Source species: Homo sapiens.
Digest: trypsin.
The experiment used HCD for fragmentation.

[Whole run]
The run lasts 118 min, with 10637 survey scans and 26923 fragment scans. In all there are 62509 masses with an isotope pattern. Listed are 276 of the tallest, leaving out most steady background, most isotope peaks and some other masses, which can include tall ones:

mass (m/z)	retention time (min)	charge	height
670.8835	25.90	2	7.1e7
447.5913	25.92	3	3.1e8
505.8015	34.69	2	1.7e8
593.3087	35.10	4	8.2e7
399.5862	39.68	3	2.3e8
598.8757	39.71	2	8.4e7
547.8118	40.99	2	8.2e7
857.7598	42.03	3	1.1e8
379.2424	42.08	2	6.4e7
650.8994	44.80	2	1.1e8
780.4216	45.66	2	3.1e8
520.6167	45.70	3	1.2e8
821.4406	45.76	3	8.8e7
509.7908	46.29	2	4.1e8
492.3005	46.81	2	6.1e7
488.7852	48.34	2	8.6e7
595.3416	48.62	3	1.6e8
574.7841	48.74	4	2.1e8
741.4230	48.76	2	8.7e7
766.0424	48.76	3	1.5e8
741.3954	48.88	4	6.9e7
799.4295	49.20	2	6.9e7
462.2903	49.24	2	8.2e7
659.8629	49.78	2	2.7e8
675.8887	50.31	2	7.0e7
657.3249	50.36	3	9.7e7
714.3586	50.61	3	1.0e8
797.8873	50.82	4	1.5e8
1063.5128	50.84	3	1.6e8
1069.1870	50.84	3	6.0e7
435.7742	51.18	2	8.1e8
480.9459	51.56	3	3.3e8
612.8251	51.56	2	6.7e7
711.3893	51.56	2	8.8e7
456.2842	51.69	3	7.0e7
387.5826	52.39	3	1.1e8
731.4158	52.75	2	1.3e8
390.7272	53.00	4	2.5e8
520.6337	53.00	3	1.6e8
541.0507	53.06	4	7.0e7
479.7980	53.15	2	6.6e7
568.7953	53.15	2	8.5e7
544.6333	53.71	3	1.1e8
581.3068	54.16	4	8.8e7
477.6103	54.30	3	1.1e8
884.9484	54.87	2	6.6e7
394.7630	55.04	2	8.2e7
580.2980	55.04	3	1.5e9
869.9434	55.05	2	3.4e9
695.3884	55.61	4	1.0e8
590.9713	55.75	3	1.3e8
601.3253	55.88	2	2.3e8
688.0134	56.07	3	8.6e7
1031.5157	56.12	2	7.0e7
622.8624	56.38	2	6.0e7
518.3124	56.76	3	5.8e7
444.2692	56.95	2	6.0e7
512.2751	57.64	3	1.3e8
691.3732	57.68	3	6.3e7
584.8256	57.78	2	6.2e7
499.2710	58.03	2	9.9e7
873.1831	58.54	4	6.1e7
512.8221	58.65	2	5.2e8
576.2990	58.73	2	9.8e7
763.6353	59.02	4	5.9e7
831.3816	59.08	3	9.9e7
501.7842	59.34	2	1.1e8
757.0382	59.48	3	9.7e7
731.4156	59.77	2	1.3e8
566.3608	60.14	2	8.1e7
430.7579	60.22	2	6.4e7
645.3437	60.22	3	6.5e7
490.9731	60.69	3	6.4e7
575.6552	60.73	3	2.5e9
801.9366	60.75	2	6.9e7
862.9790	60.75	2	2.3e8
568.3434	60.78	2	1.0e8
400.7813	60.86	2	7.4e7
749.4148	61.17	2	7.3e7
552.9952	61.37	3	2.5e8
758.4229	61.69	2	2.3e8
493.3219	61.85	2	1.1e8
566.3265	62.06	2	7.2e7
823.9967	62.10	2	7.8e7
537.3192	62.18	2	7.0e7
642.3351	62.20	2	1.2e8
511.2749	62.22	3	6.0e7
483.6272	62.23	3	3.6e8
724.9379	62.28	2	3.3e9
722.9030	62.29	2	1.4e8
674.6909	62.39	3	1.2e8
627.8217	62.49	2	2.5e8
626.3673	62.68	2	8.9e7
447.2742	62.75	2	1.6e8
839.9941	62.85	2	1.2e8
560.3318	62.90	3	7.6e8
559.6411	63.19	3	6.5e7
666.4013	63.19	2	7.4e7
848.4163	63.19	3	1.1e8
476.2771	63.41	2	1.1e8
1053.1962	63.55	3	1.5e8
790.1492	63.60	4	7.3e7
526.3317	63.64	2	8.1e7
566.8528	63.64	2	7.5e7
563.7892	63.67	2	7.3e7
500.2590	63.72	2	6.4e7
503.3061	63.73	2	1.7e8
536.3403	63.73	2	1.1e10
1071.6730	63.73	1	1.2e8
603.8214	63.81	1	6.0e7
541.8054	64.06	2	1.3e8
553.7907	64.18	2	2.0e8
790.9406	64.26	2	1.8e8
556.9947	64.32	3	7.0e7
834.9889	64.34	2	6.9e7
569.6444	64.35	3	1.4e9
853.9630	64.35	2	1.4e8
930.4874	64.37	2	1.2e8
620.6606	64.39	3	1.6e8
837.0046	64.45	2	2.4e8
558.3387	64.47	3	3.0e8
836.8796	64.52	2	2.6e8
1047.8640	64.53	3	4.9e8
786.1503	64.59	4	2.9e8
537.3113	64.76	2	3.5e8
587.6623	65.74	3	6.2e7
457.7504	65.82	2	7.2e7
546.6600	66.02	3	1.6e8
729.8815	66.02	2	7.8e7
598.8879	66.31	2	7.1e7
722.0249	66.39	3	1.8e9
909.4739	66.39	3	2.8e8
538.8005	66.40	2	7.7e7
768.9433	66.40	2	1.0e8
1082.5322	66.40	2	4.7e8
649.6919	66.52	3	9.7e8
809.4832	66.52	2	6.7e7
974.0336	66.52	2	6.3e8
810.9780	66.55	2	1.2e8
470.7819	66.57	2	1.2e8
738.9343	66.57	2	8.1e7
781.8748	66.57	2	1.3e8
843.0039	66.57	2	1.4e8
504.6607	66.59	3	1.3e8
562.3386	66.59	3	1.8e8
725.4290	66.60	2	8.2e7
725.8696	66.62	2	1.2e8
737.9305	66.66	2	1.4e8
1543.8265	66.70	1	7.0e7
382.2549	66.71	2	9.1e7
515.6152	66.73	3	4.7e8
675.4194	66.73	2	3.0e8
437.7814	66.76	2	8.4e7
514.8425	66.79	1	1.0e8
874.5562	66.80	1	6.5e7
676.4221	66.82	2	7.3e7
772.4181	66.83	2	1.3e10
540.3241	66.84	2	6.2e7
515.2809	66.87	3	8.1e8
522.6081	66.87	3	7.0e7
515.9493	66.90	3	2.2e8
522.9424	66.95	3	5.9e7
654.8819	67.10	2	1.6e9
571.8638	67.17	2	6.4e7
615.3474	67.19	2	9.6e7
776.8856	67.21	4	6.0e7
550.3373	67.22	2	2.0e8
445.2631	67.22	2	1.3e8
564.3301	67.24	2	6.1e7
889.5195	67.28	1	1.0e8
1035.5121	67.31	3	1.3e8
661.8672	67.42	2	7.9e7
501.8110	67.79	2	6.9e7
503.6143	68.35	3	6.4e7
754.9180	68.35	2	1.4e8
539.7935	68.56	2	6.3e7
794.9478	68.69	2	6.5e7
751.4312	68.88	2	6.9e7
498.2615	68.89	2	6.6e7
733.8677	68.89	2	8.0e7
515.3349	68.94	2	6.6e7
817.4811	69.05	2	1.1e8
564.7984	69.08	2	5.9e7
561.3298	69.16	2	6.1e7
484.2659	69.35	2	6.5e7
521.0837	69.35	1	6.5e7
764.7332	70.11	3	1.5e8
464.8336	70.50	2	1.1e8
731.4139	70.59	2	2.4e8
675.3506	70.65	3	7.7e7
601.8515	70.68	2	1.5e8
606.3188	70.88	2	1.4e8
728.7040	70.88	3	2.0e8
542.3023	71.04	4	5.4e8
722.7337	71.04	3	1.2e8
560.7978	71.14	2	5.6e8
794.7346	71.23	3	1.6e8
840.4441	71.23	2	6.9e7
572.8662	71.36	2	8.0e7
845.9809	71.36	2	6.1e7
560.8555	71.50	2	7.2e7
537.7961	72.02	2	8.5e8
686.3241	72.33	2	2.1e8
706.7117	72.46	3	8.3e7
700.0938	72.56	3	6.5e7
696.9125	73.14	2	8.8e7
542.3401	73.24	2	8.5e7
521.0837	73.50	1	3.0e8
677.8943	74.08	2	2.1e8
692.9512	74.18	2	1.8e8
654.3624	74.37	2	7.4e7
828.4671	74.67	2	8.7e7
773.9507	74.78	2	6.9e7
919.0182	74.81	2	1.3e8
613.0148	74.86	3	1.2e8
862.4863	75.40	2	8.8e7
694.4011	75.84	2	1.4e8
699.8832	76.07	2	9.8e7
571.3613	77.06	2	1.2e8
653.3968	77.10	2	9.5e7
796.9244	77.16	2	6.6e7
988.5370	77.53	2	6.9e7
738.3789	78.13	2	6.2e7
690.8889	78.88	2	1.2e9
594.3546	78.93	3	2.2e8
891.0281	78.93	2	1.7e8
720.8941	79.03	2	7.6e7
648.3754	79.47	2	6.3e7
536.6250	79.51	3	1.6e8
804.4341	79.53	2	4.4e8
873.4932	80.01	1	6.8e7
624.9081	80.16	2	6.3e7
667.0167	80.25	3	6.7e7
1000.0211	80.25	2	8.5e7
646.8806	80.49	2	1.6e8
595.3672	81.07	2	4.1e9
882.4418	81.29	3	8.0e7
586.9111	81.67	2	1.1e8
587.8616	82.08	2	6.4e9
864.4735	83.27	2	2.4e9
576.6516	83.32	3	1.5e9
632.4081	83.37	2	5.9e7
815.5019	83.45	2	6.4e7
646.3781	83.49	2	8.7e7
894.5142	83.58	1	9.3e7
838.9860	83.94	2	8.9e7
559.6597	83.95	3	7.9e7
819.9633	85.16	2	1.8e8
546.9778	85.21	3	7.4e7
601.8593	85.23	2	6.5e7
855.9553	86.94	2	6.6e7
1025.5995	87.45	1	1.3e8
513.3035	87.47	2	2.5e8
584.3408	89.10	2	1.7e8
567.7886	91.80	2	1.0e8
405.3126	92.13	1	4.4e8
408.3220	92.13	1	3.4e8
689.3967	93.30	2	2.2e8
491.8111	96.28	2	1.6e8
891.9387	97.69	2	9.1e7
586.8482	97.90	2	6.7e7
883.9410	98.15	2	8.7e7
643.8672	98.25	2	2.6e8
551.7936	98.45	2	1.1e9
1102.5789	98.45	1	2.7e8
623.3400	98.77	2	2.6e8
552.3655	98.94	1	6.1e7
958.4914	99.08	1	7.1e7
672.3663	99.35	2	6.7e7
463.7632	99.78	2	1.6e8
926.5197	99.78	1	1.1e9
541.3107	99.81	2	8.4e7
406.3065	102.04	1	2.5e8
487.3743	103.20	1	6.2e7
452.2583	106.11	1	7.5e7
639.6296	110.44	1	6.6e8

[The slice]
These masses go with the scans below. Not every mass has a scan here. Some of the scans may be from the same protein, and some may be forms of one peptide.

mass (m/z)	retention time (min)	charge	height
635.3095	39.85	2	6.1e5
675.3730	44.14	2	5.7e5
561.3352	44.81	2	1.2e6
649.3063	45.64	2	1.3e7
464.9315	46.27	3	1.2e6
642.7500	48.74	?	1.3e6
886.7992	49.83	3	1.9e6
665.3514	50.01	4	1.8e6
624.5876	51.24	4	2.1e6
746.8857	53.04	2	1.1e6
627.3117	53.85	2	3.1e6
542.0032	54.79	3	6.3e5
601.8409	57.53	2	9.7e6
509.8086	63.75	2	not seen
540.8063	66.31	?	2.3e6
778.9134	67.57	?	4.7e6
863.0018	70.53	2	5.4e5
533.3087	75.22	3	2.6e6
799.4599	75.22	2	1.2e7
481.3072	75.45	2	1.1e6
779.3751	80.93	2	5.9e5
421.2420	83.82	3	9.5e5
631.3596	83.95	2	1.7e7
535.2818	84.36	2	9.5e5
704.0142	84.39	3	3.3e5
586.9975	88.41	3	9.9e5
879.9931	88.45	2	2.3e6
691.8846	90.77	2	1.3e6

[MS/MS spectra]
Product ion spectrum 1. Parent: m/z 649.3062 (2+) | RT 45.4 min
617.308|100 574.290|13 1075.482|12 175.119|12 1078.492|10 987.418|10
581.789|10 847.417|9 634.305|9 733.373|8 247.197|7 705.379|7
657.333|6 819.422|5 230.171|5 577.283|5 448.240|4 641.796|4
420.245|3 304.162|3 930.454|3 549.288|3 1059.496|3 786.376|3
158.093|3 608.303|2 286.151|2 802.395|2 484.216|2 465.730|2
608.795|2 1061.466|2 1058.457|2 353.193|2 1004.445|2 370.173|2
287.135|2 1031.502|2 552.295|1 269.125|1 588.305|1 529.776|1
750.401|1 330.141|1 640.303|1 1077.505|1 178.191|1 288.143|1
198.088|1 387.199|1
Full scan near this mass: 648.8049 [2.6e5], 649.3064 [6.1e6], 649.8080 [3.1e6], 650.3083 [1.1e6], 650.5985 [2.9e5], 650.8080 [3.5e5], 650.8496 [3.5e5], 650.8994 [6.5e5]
Peak assignments:
y1 175.119
y2 304.162
b1 448.240
b2 577.283
b3 634.305
b4 733.373
b5 847.417
y1-NH3 158.093
y2-H2O 286.151
y2-NH3 287.135
y3-CH4SO 387.199
y6-CH4SO 657.333
y7-CH4SO 786.376
b6-CH4SO 930.454
b7-CH4SO 1059.496
a1 420.245
a2 549.288
a4 705.379
a5 819.422
prec-CH4SO++ 617.308
prec-H2O++ 640.303
whole tag 230.171
Likeliest peptide: [+229.1629]-W[+31.9898]EGVNM[+15.9949]ER, 0.90

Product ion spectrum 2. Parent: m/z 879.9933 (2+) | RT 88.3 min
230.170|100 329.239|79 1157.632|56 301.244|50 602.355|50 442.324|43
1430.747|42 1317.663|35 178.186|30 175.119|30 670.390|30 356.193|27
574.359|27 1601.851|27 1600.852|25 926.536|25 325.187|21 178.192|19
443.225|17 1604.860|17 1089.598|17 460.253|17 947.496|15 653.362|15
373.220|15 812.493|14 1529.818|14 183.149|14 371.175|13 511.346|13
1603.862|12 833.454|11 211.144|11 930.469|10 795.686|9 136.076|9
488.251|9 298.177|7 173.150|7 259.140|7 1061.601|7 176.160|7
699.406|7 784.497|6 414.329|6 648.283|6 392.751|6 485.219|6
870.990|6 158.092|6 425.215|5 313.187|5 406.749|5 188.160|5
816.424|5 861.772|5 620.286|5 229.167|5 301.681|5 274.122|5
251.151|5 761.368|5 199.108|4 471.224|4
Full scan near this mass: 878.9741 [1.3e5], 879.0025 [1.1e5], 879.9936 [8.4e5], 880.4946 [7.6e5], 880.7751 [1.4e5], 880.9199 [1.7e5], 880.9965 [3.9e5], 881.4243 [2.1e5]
Peak assignments:
y1 175.119
y3 373.220
y4 460.253
y6 670.390
y7 833.454
y8 947.496
y10 1157.632
y11 1317.663
y12 1430.747
b1 329.239
b2 442.324
b3 602.355
b4 699.406
b5 812.493
b6 926.536
b7 1089.598
y1-NH3 158.092
y2-NH3 259.140
y3-NH3 356.193
y4-NH3 443.225
y6-NH3 653.362
y7-NH3 816.424
y8-NH3 930.469
a1 301.244
a2 414.329
a3 574.359
a5 784.497
a7 1061.601
prec-H2O++ 870.990
int(PI-CO) 183.149
int(PT) 199.108
int(PI) 211.144
int(LC[+57.0215]) 274.122
int(PLS) 298.177
int(PIN) 325.187
int(LC[+57.0215]P) 371.175
int(C[+57.0215]PIN) 485.219
int(PINY) 488.251
Y immonium 136.076
whole tag 230.170
Likeliest peptide: [+229.1629]-VLC[+57.0215]PINYPLSPTR, 0.99

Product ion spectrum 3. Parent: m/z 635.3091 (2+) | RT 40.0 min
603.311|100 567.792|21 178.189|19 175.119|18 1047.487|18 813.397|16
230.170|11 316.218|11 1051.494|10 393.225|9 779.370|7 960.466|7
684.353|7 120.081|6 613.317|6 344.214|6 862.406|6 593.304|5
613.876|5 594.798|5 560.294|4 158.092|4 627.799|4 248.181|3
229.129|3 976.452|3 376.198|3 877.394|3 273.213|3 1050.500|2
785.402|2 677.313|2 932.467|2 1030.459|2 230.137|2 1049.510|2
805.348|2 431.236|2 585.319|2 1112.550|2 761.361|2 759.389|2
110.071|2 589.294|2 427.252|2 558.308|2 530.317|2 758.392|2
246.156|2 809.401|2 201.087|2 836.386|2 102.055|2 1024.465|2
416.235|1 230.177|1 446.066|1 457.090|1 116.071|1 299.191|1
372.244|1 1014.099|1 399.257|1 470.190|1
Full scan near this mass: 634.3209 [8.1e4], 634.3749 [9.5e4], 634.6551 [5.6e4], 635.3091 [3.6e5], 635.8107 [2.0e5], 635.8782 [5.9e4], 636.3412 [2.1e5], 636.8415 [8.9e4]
Peak assignments:
y1 175.119
y2 246.156
y3 393.225
y5 593.304
y7 779.370
b1 344.214
b4 677.313
b6 877.394
b7 1024.465
y1-NH3 158.092
y2-NH3 229.129
y3-NH3 376.198
y7-H2O 761.361
y8-CH4SO 862.406
b2-CH4SO 427.252
b4-CH4SO 613.317
b5-CH4SO 684.353
b6-CH4SO 813.397
b7-CH4SO 960.466
a1 316.218
prec-CH4SO++ 603.311
E immonium 102.055
F immonium 120.081
whole tag 230.170
Likeliest peptide: [+229.1629]-NM[+15.9949]GEAEFAR, 0.99

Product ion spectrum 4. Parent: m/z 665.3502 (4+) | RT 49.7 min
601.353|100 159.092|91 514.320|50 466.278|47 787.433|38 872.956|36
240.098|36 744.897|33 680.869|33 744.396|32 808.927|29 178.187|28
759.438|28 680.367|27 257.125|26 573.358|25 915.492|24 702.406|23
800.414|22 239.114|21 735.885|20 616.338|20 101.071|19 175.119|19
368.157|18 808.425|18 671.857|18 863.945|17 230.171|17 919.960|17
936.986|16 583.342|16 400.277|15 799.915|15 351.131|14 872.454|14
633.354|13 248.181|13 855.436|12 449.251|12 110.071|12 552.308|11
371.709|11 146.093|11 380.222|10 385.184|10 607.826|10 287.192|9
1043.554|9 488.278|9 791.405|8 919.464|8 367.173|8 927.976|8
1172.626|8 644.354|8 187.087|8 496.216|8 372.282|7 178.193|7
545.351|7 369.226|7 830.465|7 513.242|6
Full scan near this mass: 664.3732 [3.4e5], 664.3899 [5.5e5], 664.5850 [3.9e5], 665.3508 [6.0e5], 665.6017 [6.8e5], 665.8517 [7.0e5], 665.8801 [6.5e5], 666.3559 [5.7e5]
Peak assignments:
y1 175.119
y3 369.226
y4 466.278
y8++ 488.278
y9++ 552.308
y10++ 616.338
y11++ 680.367
y12++ 744.396
y13++ 808.425
y14++ 872.454
y19+++ 791.405
b1 287.192
b2 400.277
b3 514.320
b4 601.353
b5 787.433
b6 915.492
b7 1043.554
y4-NH3 449.251
y6-NH3 702.406
y7-NH3 830.465
y10-NH3++ 607.826
y11-NH3++ 671.857
y12-NH3++ 735.885
y13-NH3++ 799.915
y14-NH3++ 863.945
y15-NH3++ 927.976
b4-H2O 583.342
a2 372.282
a4 573.358
a5 759.438
int(QQ) 257.125
int(QQQ) 385.184
int(QQQQ) 513.242
Q immonium 101.071
W immonium 159.092
whole tag 230.171
y11++ isotope 680.869
y12++ isotope 744.897
y13-NH3++ isotope 800.414
y13++ isotope 808.927
Likeliest peptide: [+229.1629]-GLNSWQQQQQQQQQPRPPPR, 0.99

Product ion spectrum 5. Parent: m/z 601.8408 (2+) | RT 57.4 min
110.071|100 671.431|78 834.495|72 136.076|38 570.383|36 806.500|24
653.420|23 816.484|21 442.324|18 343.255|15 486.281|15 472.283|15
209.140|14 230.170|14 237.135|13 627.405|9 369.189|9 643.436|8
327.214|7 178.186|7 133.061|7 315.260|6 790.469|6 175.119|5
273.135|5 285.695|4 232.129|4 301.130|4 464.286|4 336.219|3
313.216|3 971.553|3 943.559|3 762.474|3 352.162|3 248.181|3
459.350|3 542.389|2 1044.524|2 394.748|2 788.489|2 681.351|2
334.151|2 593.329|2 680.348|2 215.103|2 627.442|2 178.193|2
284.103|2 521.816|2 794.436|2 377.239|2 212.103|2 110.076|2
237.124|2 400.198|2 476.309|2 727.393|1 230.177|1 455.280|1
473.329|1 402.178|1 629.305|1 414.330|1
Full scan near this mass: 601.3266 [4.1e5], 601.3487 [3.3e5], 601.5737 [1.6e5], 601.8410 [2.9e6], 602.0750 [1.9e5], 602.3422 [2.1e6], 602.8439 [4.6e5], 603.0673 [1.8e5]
Peak assignments:
y1 133.061
y2 232.129
y3 369.189
b1 343.255
b2 442.324
b3 570.383
b4 671.431
b5 834.495
b6 971.553
b6++ 486.281
y2-NH3 215.103
y3-NH3 352.162
b4-H2O 653.420
b5-H2O 816.484
a1 315.260
a2 414.330
a3 542.389
a4 643.436
a5 806.500
a6 943.559
prec-NH3++ 593.329
int(HV-CO) 209.140
int(HV) 237.135
int(YH-CO) 273.135
int(YH) 301.130
int(YHV) 400.198
int(TYH) 402.178
H immonium 110.071
Y immonium 136.076
whole tag 230.170
Likeliest peptide: [+229.1629]-IVQTYHVN, 0.99

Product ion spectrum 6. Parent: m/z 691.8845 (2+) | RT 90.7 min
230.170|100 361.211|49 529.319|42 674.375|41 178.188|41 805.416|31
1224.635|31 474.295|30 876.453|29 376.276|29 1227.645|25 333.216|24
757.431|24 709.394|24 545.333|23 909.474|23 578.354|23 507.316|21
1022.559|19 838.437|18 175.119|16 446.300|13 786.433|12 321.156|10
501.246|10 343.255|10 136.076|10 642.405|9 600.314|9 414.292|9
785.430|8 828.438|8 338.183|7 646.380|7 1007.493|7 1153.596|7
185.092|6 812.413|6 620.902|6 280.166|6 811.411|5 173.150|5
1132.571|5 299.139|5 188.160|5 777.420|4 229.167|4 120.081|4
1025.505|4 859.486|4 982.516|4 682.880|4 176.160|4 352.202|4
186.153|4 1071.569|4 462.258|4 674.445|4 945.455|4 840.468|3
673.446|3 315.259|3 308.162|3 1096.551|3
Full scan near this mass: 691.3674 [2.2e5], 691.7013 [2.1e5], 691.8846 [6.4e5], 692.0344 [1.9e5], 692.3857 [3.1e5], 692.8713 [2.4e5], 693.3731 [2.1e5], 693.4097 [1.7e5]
Peak assignments:
y1 376.276
y2 507.316
y3 578.354
y4 709.394
y5 838.437
y6 909.474
y7 1022.559
b1 361.211
b2 474.295
b3 545.333
b4 674.375
b5 805.416
b6 876.453
b7 1007.493
a1 333.216
a2 446.300
a4 646.380
a5 777.420
prec-H2O++ 682.880
whole tag 230.170
Likeliest peptide: [+229.1629]-MLAEMAMK[+229.1629], 0.99

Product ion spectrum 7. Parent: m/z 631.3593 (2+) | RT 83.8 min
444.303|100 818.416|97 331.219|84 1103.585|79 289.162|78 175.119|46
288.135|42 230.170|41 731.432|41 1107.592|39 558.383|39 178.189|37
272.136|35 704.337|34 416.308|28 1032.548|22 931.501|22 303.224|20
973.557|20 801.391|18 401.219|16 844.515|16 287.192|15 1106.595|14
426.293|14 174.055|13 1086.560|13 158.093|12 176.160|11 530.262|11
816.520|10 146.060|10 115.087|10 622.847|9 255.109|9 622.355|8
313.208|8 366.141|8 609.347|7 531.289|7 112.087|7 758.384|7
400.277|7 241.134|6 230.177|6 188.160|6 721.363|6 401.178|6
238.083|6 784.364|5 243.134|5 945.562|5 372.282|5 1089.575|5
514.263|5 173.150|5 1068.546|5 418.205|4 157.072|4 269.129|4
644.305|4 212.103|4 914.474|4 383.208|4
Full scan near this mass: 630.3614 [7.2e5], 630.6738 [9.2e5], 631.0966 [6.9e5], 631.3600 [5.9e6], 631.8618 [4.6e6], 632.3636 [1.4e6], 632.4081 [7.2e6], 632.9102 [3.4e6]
Peak assignments:
y1 175.119
y2 289.162
y3 418.205
y4 531.289
y5 721.363
y6 818.416
y7 931.501
b1 331.219
b2 444.303
b4 731.432
b5 844.515
b6 973.557
y1-NH3 158.093
y2-NH3 272.136
y3-NH3 401.178
y4-NH3 514.263
y5-NH3 704.337
y6-NH3 801.391
y7-NH3 914.474
b2-H2O 426.293
a1 303.224
a2 416.308
a5 816.520
a6 945.562
prec-H2O++ 622.355
prec-NH3++ 622.847
int(LE) 243.134
int(PW[+3.9949]) 288.135
int(IPW[+3.9949]) 401.219
int(PW[+3.9949]LE) 530.262
int(PW[+3.9949]LEN) 644.305
R-NH3 immonium 112.087
whole tag 230.170
Likeliest peptide: [+229.1629]-TIPW[+3.9949]LENR, 0.90

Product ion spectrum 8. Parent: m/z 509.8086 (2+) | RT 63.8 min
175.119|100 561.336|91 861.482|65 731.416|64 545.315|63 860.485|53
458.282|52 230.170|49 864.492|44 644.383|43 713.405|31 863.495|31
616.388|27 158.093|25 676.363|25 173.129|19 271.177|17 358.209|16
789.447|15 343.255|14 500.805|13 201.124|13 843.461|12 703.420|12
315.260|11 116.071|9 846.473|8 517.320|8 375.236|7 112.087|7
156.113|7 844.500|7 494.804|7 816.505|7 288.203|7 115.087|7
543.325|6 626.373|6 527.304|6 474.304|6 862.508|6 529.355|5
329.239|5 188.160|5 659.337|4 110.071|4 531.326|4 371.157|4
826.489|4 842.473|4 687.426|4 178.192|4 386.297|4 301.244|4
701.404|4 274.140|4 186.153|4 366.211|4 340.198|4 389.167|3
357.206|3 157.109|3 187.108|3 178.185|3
Peak assignments:
y1 175.119
y2 288.203
y3 375.236
y4 474.304
y5 561.336
y6 676.363
b1 343.255
b2 458.282
b3 545.315
b4 644.383
b5 731.416
b6 844.500
y1-H2O 157.109
y1-NH3 158.093
y2-NH3 271.177
y3-NH3 358.209
y5-H2O 543.325
y6-NH3 659.337
b3-H2O 527.304
b4-H2O 626.373
b5-H2O 713.405
b6-H2O 826.489
a1 315.260
a3 517.320
a4 616.388
a5 703.420
a6 816.505
prec-H2O++ 500.805
int(SL-CO) 173.129
int(SV) 187.108
int(SL) 201.124
int(SVS) 274.140
int(DSVS) 389.167
R-NH3 immonium 112.087
whole tag 230.170
Likeliest peptide: [+229.1629]-LDSVSLR, 0.99

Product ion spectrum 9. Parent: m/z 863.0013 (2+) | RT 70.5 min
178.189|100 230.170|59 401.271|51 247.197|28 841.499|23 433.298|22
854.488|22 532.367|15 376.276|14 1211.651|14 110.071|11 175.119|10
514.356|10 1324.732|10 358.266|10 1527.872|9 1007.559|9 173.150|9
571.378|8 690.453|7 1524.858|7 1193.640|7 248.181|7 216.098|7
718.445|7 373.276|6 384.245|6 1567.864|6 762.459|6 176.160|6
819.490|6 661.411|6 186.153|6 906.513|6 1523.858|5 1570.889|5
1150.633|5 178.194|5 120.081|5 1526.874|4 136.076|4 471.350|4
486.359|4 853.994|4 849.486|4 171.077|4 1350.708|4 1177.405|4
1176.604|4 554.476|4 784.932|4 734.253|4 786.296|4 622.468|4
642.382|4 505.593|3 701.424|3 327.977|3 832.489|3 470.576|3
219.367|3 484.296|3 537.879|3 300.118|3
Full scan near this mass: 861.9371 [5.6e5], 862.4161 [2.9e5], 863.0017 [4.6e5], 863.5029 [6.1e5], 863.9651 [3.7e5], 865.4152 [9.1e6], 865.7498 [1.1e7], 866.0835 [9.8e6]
Peak assignments: none made
Likeliest peptide: unidentified

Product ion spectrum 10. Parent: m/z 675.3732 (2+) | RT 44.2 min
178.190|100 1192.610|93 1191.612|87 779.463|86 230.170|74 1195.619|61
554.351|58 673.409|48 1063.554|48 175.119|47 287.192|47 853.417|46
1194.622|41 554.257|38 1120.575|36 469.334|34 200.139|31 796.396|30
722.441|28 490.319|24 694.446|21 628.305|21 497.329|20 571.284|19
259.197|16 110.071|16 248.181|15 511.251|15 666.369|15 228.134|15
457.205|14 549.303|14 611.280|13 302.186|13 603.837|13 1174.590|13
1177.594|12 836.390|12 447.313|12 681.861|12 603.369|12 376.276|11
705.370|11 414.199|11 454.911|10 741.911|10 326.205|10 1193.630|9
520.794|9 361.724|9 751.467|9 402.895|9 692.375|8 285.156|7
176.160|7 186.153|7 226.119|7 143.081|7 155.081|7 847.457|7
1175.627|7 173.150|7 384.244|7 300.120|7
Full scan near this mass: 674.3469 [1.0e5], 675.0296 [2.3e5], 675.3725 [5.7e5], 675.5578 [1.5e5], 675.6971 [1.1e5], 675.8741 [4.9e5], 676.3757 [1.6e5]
Peak assignments:
y1 175.119
y5 571.284
y6 628.305
y8 796.396
y9 853.417
y11 1063.554
b1 287.192
b2 384.244
b3 497.329
b4 554.351
b6 722.441
b7 779.463
b11 1175.627
y4-NH3 457.205
y5-NH3 554.257
y6-NH3 611.280
y9-NH3 836.390
a1 259.197
a3 469.334
a6 694.446
a7 751.467
prec-H2O++ 666.369
int(GPA) 226.119
int(P[+15.9949]GE) 300.120
whole tag 230.170
Likeliest peptide: [+229.1629]-GPIGPAGPP[+15.9949]GER, 0.70

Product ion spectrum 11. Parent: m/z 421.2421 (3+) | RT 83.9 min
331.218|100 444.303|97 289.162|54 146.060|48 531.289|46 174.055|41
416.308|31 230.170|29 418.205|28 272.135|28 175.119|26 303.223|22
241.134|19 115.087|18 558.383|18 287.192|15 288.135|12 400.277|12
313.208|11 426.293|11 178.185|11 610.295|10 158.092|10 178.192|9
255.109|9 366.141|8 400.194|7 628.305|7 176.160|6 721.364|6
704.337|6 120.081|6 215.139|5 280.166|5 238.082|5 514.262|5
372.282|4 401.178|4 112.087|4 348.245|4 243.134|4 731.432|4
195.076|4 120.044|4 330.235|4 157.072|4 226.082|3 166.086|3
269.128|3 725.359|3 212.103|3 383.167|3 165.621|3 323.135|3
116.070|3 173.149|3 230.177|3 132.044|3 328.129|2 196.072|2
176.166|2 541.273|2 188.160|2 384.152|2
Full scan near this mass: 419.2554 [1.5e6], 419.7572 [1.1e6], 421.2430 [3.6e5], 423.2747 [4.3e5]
Same neutral mass as scan 7, at another charge and at about the same time. The peaks in common include that scan's b1, b2, b4, y1, y2, y3, y4 and y5.
Peak assignments:
y1 175.119
y2 289.162
y3 418.205
y4 531.289
y5 721.364
b1 331.218
b2 444.303
b4 731.432
y1-NH3 158.092
y2-NH3 272.135
y3-H2O 400.194
y3-NH3 401.178
y4-NH3 514.262
y5-NH3 704.337
b2-H2O 426.293
a1 303.223
a2 416.308
int(LE-CO) 215.139
int(LE) 243.134
int(PW[+3.9949]) 288.135
R-NH3 immonium 112.087
whole tag 230.170
Likeliest peptide: [+229.1629]-TIPW[+3.9949]LENR, 0.90

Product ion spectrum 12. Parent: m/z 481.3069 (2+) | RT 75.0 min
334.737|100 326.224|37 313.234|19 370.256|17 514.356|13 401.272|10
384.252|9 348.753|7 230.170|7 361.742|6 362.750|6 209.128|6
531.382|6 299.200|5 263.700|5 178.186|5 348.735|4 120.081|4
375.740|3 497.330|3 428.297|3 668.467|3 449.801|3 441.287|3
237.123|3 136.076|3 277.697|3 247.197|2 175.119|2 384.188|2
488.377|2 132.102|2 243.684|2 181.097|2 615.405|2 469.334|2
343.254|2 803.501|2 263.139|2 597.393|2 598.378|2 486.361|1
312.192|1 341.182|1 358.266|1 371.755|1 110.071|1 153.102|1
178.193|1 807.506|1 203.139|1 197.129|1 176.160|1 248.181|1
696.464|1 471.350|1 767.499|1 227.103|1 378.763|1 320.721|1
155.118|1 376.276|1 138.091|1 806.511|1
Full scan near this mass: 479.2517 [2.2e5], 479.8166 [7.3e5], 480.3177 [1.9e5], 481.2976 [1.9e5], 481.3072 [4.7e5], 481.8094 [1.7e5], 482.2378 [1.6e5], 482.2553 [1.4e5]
Peak assignments: none made
Likeliest peptide: none found

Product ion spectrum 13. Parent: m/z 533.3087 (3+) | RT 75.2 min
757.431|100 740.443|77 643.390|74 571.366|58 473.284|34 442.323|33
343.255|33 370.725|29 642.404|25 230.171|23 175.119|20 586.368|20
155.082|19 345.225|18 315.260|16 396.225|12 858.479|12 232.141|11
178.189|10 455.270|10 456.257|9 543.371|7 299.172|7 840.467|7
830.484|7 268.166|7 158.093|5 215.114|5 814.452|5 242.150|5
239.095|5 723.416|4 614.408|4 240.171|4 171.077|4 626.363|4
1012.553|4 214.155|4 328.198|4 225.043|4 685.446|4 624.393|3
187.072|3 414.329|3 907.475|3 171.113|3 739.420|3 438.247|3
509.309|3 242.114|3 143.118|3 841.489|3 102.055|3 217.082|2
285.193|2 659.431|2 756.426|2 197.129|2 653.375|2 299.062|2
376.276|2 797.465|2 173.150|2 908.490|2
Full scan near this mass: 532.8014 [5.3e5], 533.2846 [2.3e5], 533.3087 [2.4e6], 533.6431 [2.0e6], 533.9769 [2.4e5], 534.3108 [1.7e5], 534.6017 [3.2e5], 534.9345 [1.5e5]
Peak assignments:
y1 175.119
y2 232.141
y3 345.225
y4 473.284
y5 586.368
y6 643.390
y7 740.443
y7++ 370.725
y8 841.489
b1 343.255
b2 442.323
b3 571.366
b4 642.404
b5 757.431
b6 858.479
b8 1012.553
y1-NH3 158.093
y2-NH3 215.114
y3-NH3 328.198
y4-H2O 455.270
y4-NH3 456.257
y6-NH3 626.363
y7-NH3 723.416
b4-H2O 624.393
b5-H2O 739.420
b6-H2O 840.467
a1 315.260
a2 414.329
a3 543.371
a4 614.408
a6 830.484
int(GI-CO) 143.118
int(PG) 155.082
int(GI) 171.113
int(AD) 187.072
int(IQ-CO) 214.155
int(DT) 217.082
int(IQ) 242.150
int(PGI) 268.166
int(GIQ) 299.172
int(PGIQ) 396.225
int(PGIQI) 509.309
E immonium 102.055
whole tag 230.171
Likeliest peptide: [+229.1629]-IVEADTPGIQIGR, 0.99

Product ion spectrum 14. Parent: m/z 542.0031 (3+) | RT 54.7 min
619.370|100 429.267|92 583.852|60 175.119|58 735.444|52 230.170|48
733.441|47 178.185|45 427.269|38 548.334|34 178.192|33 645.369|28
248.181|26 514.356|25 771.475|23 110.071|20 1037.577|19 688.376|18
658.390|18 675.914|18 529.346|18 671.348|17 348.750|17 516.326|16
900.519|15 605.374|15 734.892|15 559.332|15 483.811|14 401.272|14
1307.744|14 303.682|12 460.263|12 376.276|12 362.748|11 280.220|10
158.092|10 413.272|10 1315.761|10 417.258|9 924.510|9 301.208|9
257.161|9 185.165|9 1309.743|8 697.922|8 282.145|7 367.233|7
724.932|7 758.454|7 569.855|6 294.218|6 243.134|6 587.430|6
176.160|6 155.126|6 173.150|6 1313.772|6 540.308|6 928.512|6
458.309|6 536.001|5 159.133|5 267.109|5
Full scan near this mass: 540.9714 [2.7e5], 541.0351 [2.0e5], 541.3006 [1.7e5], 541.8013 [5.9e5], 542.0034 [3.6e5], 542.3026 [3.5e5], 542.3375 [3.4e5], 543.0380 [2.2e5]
Peak assignments:
y1 175.119
y4 458.309
y5 529.346
y6 658.390
y7 771.475
y8 900.519
y9 1037.577
b1 587.430
b1++ 294.218
b2++ 362.748
b3++ 427.269
b4++ 483.811
b5++ 548.334
b6++ 583.852
b7++ 619.370
b8++ 675.914
y1-NH3 158.092
y2-NH3 257.161
prec-H2O+++ 536.001
H immonium 110.071
whole tag 230.170
Likeliest peptide: [+229.1629]-K[+229.1629]HEIEAAIVR, 0.99

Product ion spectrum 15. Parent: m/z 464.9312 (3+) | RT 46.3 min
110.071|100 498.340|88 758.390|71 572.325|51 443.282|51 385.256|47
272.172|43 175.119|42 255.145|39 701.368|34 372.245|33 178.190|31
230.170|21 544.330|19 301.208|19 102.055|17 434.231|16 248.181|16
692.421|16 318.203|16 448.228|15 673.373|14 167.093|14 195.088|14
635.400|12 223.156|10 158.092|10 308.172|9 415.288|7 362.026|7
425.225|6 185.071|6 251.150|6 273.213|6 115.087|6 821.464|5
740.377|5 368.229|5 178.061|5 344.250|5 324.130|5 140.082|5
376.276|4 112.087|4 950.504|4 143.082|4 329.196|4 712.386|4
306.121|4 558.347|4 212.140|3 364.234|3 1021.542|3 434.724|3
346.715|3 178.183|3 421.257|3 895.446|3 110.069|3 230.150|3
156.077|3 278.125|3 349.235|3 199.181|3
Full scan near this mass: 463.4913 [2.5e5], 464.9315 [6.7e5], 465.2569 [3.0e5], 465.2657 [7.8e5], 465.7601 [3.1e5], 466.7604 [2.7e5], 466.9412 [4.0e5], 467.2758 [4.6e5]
Peak assignments:
y1 175.119
y2 272.172
y3 385.256
y4 498.340
y5 635.400
y5++ 318.203
y6 692.421
y6++ 346.715
y7 821.464
y8 950.504
y9 1021.542
b1 301.208
b2 372.245
b3 443.282
b4 572.325
b5 701.368
b6 758.390
b7 895.446
b7++ 448.228
y1-NH3 158.092
y2-NH3 255.145
y3-NH3 368.229
b6-H2O 740.377
a1 273.213
a2 344.250
a3 415.288
a4 544.330
a5 673.373
int(AA-CO) 115.087
int(AA) 143.082
int(GH-CO) 167.093
int(GH) 195.088
int(HI-CO) 223.156
int(HI) 251.150
int(EGH-H2O) 306.121
int(GHI) 308.172
int(EGH) 324.130
int(HII) 364.234
int(GHII) 421.257
E immonium 102.055
H immonium 110.071
R-NH3 immonium 112.087
whole tag 230.170
Likeliest peptide: [+229.1629]-AAAEEGHIIPR, 0.99

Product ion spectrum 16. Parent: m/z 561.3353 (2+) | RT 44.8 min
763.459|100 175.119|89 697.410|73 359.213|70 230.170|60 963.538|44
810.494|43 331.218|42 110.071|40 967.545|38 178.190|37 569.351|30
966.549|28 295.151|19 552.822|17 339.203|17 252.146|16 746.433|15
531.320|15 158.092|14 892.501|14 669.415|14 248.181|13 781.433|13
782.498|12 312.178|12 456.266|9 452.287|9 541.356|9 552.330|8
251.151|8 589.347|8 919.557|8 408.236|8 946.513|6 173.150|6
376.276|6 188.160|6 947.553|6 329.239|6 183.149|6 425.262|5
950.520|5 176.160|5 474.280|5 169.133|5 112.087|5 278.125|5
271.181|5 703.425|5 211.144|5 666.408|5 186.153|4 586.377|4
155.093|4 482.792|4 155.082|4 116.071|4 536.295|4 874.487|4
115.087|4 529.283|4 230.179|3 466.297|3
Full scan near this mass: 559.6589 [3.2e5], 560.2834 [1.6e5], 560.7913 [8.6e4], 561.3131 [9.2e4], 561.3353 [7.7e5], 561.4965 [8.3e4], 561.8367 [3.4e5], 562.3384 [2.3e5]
Peak assignments:
y1 175.119
y2 312.178
y3 425.262
y5 666.408
y6 763.459
b1 359.213
b2 456.266
b3 569.351
b4 697.410
b5 810.494
b6 947.553
b6++ 474.280
y1-NH3 158.092
y2-NH3 295.151
y3-NH3 408.236
y4-NH3 536.295
y6-NH3 746.433
a1 331.218
a3 541.356
a4 669.415
a5 782.498
a6 919.557
prec-H2O++ 552.330
prec-NH3++ 552.822
int(PI-CO) 183.149
int(PI) 211.144
int(LH) 251.151
int(PIQ) 339.203
int(PIQL) 452.287
int(PIQLH) 589.347
H immonium 110.071
R-NH3 immonium 112.087
whole tag 230.170
Likeliest peptide: [+229.1629]-EPIQLHR, 0.98

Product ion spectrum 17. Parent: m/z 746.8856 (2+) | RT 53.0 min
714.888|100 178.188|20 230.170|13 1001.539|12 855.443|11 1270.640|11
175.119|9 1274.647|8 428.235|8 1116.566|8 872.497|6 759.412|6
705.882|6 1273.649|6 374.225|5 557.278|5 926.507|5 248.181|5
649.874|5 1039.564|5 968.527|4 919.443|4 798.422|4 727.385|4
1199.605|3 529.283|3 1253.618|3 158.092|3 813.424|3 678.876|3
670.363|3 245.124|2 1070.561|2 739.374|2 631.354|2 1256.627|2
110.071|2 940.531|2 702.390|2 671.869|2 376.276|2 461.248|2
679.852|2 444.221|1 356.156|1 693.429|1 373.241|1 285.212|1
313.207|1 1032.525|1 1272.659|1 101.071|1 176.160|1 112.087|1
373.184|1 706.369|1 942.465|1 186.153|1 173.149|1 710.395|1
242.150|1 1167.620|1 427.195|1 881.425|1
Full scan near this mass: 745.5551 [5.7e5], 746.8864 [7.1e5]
Peak assignments:
y1 175.119
y4 461.248
y6 631.354
y7 702.390
y8 759.412
y9 872.497
y10 1001.539
y11 1116.566
b7 919.443
b8 1032.525
y1-NH3 158.092
y2-NH3 245.124
y3-NH3 373.184
y4-NH3 444.221
y9-NH3++ 428.235
b3-CH4SO 557.278
b4-CH4SO 670.363
b5-CH4SO 727.385
b6-CH4SO 798.422
b7-CH4SO 855.443
b8-CH4SO 968.527
b9-CH4SO 1039.564
b10-CH4SO 1167.620
prec-CH4SO++ 714.888
Q immonium 101.071
R-NH3 immonium 112.087
whole tag 230.170
Likeliest peptide: [+229.1629]-M[+15.9949]DELGAGIAQSR, 0.99

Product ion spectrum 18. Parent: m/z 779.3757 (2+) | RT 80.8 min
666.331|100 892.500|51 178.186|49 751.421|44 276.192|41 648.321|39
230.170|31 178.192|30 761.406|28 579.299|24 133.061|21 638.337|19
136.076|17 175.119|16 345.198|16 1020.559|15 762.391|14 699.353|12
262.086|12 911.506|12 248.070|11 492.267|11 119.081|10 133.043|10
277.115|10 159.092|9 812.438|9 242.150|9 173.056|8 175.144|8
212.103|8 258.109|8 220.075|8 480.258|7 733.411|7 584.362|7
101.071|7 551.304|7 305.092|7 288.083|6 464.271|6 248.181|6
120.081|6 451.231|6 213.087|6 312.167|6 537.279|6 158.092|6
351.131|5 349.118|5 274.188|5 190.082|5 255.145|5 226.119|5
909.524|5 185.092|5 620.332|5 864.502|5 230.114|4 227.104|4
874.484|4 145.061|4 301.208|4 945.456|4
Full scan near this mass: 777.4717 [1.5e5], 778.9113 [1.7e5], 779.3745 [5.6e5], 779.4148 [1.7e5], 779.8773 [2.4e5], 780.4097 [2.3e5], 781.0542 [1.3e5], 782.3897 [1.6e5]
Peak assignments:
y1 133.061
y2 190.082
y3 277.115
b1 345.198
b2 492.267
b3 579.299
b4 666.331
b6 892.500
b7 1020.559
y2-NH3 173.056
b4-H2O 648.321
b5-H2O 761.406
b6-H2O 874.484
a2 464.271
a3 551.304
a4 638.337
a6 864.502
int(C[+57.0215]SG) 305.092
int(TC[+57.0215]S) 349.118
Q immonium 101.071
F immonium 120.081
C(cam) immonium 133.043
whole tag 230.170
Likeliest peptide: [+229.1629]-DFSSIIQTC[+57.0215]SGN, 0.99

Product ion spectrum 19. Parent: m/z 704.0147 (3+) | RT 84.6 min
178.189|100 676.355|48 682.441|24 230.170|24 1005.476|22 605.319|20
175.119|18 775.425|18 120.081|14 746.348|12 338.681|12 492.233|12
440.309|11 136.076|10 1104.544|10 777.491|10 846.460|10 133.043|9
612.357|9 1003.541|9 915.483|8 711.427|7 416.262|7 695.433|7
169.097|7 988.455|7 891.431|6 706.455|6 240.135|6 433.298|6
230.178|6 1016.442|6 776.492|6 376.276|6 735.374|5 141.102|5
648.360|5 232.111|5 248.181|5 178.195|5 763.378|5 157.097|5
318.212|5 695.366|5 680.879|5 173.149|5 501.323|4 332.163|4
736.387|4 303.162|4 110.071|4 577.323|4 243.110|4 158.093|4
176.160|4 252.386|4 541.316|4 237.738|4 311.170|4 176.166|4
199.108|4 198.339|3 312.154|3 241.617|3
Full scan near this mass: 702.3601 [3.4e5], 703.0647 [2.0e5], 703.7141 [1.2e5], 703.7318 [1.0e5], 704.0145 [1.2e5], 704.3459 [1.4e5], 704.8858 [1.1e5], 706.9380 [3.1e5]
Peak assignments:
y1 175.119
y3 416.262
y5 763.378
y6 891.431
y7 1005.476
y8 1104.544
b2 492.233
b3 605.319
b4 676.355
b5 775.425
b6 846.460
y1-NH3 158.093
y5-NH3 746.348
y7-NH3 988.455
b3-CH4SO 541.316
b4-CH4SO 612.357
b5-CH4SO 711.427
a3 577.323
a4 648.360
int(M[+15.9949]LA) 332.163
C(cam) immonium 133.043
whole tag 230.170
Likeliest peptide: [+229.1629]-DM[+15.9949]LAVAC[+57.0215]VNQW[+31.9898]EQLR, 0.90

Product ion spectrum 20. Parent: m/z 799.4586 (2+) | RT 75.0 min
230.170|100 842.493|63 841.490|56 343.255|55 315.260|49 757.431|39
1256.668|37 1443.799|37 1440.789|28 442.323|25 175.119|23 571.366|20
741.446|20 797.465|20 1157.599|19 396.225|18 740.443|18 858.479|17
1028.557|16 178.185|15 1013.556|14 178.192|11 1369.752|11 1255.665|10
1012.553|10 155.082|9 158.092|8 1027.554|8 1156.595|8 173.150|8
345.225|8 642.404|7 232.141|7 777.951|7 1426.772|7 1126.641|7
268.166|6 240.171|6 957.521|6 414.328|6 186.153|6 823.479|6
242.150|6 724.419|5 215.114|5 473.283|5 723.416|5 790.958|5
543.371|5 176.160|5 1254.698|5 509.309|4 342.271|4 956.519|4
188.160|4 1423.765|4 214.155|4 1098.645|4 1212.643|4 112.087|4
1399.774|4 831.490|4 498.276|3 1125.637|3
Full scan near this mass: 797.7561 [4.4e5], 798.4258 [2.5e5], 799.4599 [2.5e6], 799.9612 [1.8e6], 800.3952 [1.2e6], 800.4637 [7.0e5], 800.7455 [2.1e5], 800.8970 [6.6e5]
The same neutral mass as scan 13, at another charge and at about the same time. Recurring here: that scan's b6, b8, y1, y2, y3, y4, y7 and y8.
Peak assignments:
y1 175.119
y2 232.141
y3 345.225
y4 473.283
y7 740.443
y8 841.490
y9 956.519
y10 1027.554
y11 1156.595
y12 1255.665
b1 343.255
b2 442.323
b3 571.366
b4 642.404
b5 757.431
b6 858.479
b8 1012.553
b9 1125.637
y1-NH3 158.092
y2-NH3 215.114
y7-NH3 723.416
y8-H2O 823.479
a1 315.260
a2 414.328
a3 543.371
int(PG) 155.082
int(IQ-CO) 214.155
int(IQ) 242.150
int(PGI) 268.166
int(PGIQ) 396.225
int(PGIQI) 509.309
R-NH3 immonium 112.087
whole tag 230.170
Likeliest peptide: [+229.1629]-IVEADTPGIQIGR, 0.99

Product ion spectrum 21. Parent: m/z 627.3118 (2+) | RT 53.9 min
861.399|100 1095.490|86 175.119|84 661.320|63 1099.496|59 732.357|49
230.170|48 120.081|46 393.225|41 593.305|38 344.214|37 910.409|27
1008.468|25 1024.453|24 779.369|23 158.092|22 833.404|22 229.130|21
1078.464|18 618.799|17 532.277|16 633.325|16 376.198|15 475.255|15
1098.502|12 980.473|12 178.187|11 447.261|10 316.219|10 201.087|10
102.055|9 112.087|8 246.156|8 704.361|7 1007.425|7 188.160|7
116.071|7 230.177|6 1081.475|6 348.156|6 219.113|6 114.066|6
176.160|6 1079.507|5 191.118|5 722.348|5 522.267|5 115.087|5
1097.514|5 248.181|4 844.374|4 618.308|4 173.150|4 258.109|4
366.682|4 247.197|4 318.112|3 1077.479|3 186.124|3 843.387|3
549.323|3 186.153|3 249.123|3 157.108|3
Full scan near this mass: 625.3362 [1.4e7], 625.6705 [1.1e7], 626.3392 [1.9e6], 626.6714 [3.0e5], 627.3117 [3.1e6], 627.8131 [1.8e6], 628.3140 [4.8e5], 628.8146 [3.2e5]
Compared with scan 3, this peptide measures about 15.99 Da lighter. Shared peaks include scan 3's b1, y1, y2, y3, y5 and y7. Shifted by that mass: scan 3's b4 to 661.320, b6 to 861.399, b7 to 1008.468.
Peak assignments:
y1 175.119
y2 246.156
y3 393.225
y4 522.267
y5 593.305
y6 722.348
y7 779.369
y8 910.409
b1 344.214
b2 475.255
b3 532.277
b4 661.320
b5 732.357
b6 861.399
b7 1008.468
b8 1079.507
y1-H2O 157.108
y1-NH3 158.092
y2-NH3 229.130
y3-NH3 376.198
b6-H2O 843.387
b6-NH3 844.374
a1 316.219
a2 447.261
a4 633.325
a5 704.361
a6 833.404
a7 980.473
prec-H2O++ 618.308
prec-NH3++ 618.799
int(FA-CO) 191.118
int(EA) 201.087
int(FA) 219.113
int(GEA) 258.109
int(MGE) 318.112
int(AEF) 348.156
E immonium 102.055
R-NH3 immonium 112.087
F immonium 120.081
whole tag 230.170
Likeliest peptide: [+229.1629]-NMGEAEFAR, 0.99

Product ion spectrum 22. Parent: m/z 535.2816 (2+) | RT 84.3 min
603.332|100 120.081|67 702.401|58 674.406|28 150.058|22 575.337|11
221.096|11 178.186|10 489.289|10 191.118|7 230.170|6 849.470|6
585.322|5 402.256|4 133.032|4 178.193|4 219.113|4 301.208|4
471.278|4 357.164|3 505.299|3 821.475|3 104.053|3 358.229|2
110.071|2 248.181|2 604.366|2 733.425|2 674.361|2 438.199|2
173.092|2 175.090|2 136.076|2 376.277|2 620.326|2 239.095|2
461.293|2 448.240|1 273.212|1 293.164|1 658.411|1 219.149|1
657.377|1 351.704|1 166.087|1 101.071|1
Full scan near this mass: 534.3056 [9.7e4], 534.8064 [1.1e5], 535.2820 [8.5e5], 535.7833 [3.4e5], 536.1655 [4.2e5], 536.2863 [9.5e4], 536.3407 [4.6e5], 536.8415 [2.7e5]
Peak assignments:
y1 150.058
y2 221.096
b1 301.208
b2 402.256
b3 489.289
b4 603.332
b5 702.401
b6 849.470
b3-H2O 471.278
b4-H2O 585.322
a1 273.212
a3 461.293
a4 575.337
a5 674.406
a6 821.475
int(FA-CO) 191.118
int(FA) 219.113
M immonium 104.053
F immonium 120.081
whole tag 230.170
Likeliest peptide: [+229.1629]-ATSNVFAM, 0.99

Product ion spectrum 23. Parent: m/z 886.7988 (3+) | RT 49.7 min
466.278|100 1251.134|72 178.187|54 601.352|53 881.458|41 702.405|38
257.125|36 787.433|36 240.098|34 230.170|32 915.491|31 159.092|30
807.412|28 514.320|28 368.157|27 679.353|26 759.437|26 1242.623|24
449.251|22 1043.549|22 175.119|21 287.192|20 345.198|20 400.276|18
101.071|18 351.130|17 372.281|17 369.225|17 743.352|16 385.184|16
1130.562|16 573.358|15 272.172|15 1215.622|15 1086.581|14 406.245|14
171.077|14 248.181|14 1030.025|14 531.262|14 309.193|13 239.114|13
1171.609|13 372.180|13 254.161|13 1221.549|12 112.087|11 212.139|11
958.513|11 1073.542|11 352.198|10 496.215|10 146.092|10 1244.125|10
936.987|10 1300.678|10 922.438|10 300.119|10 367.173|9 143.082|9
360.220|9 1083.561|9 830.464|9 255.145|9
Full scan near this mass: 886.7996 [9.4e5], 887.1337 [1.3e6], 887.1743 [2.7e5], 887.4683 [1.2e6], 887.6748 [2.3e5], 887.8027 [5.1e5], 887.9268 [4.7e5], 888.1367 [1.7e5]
The same neutral mass as scan 4, in a different charge state and at about the same time. Shared peaks include that scan's b3, b4, b5, b6, b7, y1, y3 and y4.
Peak assignments:
y1 175.119
y2 272.172
y3 369.225
y4 466.278
y6++ 360.220
b1 287.192
b2 400.276
b3 514.320
b4 601.352
b5 787.433
b6 915.491
b7 1043.549
b8 1171.609
y2-H2O 254.161
y2-NH3 255.145
y3-NH3 352.198
y4-NH3 449.251
y6-NH3 702.405
y7-NH3 830.464
y9-NH3 1086.581
a2 372.281
a4 573.358
a5 759.437
int(QQ) 257.125
int(QQQ) 385.184
Q immonium 101.071
R-NH3 immonium 112.087
W immonium 159.092
whole tag 230.170
Likeliest peptide: [+229.1629]-GLNSWQQQQQQQQQPRPPPR, 0.99

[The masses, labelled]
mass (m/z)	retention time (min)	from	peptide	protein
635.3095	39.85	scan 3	[+229.1629]-NM[+15.9949]GEAEFAR	a variant or close relative of ACTN1
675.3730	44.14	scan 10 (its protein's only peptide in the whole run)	[+229.1629]-GPIGPAGPP[+15.9949]GER (uncertain)	COLEC12, if the peptide is right (rests on one peptide)
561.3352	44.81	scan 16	[+229.1629]-EPIQLHR	CA4
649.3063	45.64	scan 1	[+229.1629]-W[+31.9898]EGVNM[+15.9949]ER	ETFDH
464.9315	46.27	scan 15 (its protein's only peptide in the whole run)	[+229.1629]-AAAEEGHIIPR	TDP2 (rests on one peptide)
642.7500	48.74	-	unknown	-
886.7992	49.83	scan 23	[+229.1629]-GLNSWQQQQQQQQQPRPPPR	TNS1
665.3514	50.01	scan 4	[+229.1629]-GLNSWQQQQQQQQQPRPPPR	TNS1
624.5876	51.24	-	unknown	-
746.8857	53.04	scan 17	[+229.1629]-M[+15.9949]DELGAGIAQSR	TRIM47
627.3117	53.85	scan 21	[+229.1629]-NMGEAEFAR	a variant or close relative of ACTN1
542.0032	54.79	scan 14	[+229.1629]-K[+229.1629]HEIEAAIVR	CUL3
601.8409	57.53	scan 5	[+229.1629]-IVQTYHVN	ACTN1
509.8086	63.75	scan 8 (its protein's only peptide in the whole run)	[+229.1629]-LDSVSLR	COLEC12 (rests on one peptide)
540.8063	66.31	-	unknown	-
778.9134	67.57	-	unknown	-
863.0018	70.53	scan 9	unknown	-
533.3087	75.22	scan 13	[+229.1629]-IVEADTPGIQIGR	ACADM
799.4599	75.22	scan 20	[+229.1629]-IVEADTPGIQIGR	ACADM
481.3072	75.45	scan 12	unknown	-
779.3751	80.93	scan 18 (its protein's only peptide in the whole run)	[+229.1629]-DFSSIIQTC[+57.0215]SGN	STX12 (rests on one peptide)
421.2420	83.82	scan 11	[+229.1629]-TIPW[+3.9949]LENR	ACTN1 (or a close relative)
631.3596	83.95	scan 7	[+229.1629]-TIPW[+3.9949]LENR	ACTN1 (or a close relative)
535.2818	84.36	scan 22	[+229.1629]-ATSNVFAM	MYL9 (or a close relative)
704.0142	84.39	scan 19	[+229.1629]-DM[+15.9949]LAVAC[+57.0215]VNQW[+31.9898]EQLR	TRIM47
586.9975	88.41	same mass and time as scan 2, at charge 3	[+229.1629]-VLC[+57.0215]PINYPLSPTR	TRIM47
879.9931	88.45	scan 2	[+229.1629]-VLC[+57.0215]PINYPLSPTR	TRIM47
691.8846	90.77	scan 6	[+229.1629]-MLAEMAMK[+229.1629]	ACADM

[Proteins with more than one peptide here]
- Scans 2, 17 and 19: 3 peptides of E3 ubiquitin-protein ligase TRIM47 (TRIM47, Q96LD4). These scans cover residues 239-250, 371-385 and 452-464 of its 638 residues.
- Scans 3, 5, 7, 11 and 21: 3 peptides of Alpha-actinin-1 (ACTN1, P12814) or of its close relatives.
- Scans 6, 13 and 20: 2 peptides of Medium-chain specific acyl-CoA dehydrogenase, mitochondrial (ACADM, P11310). These scans cover residues 223-235 and 322-329 of its 421 residues.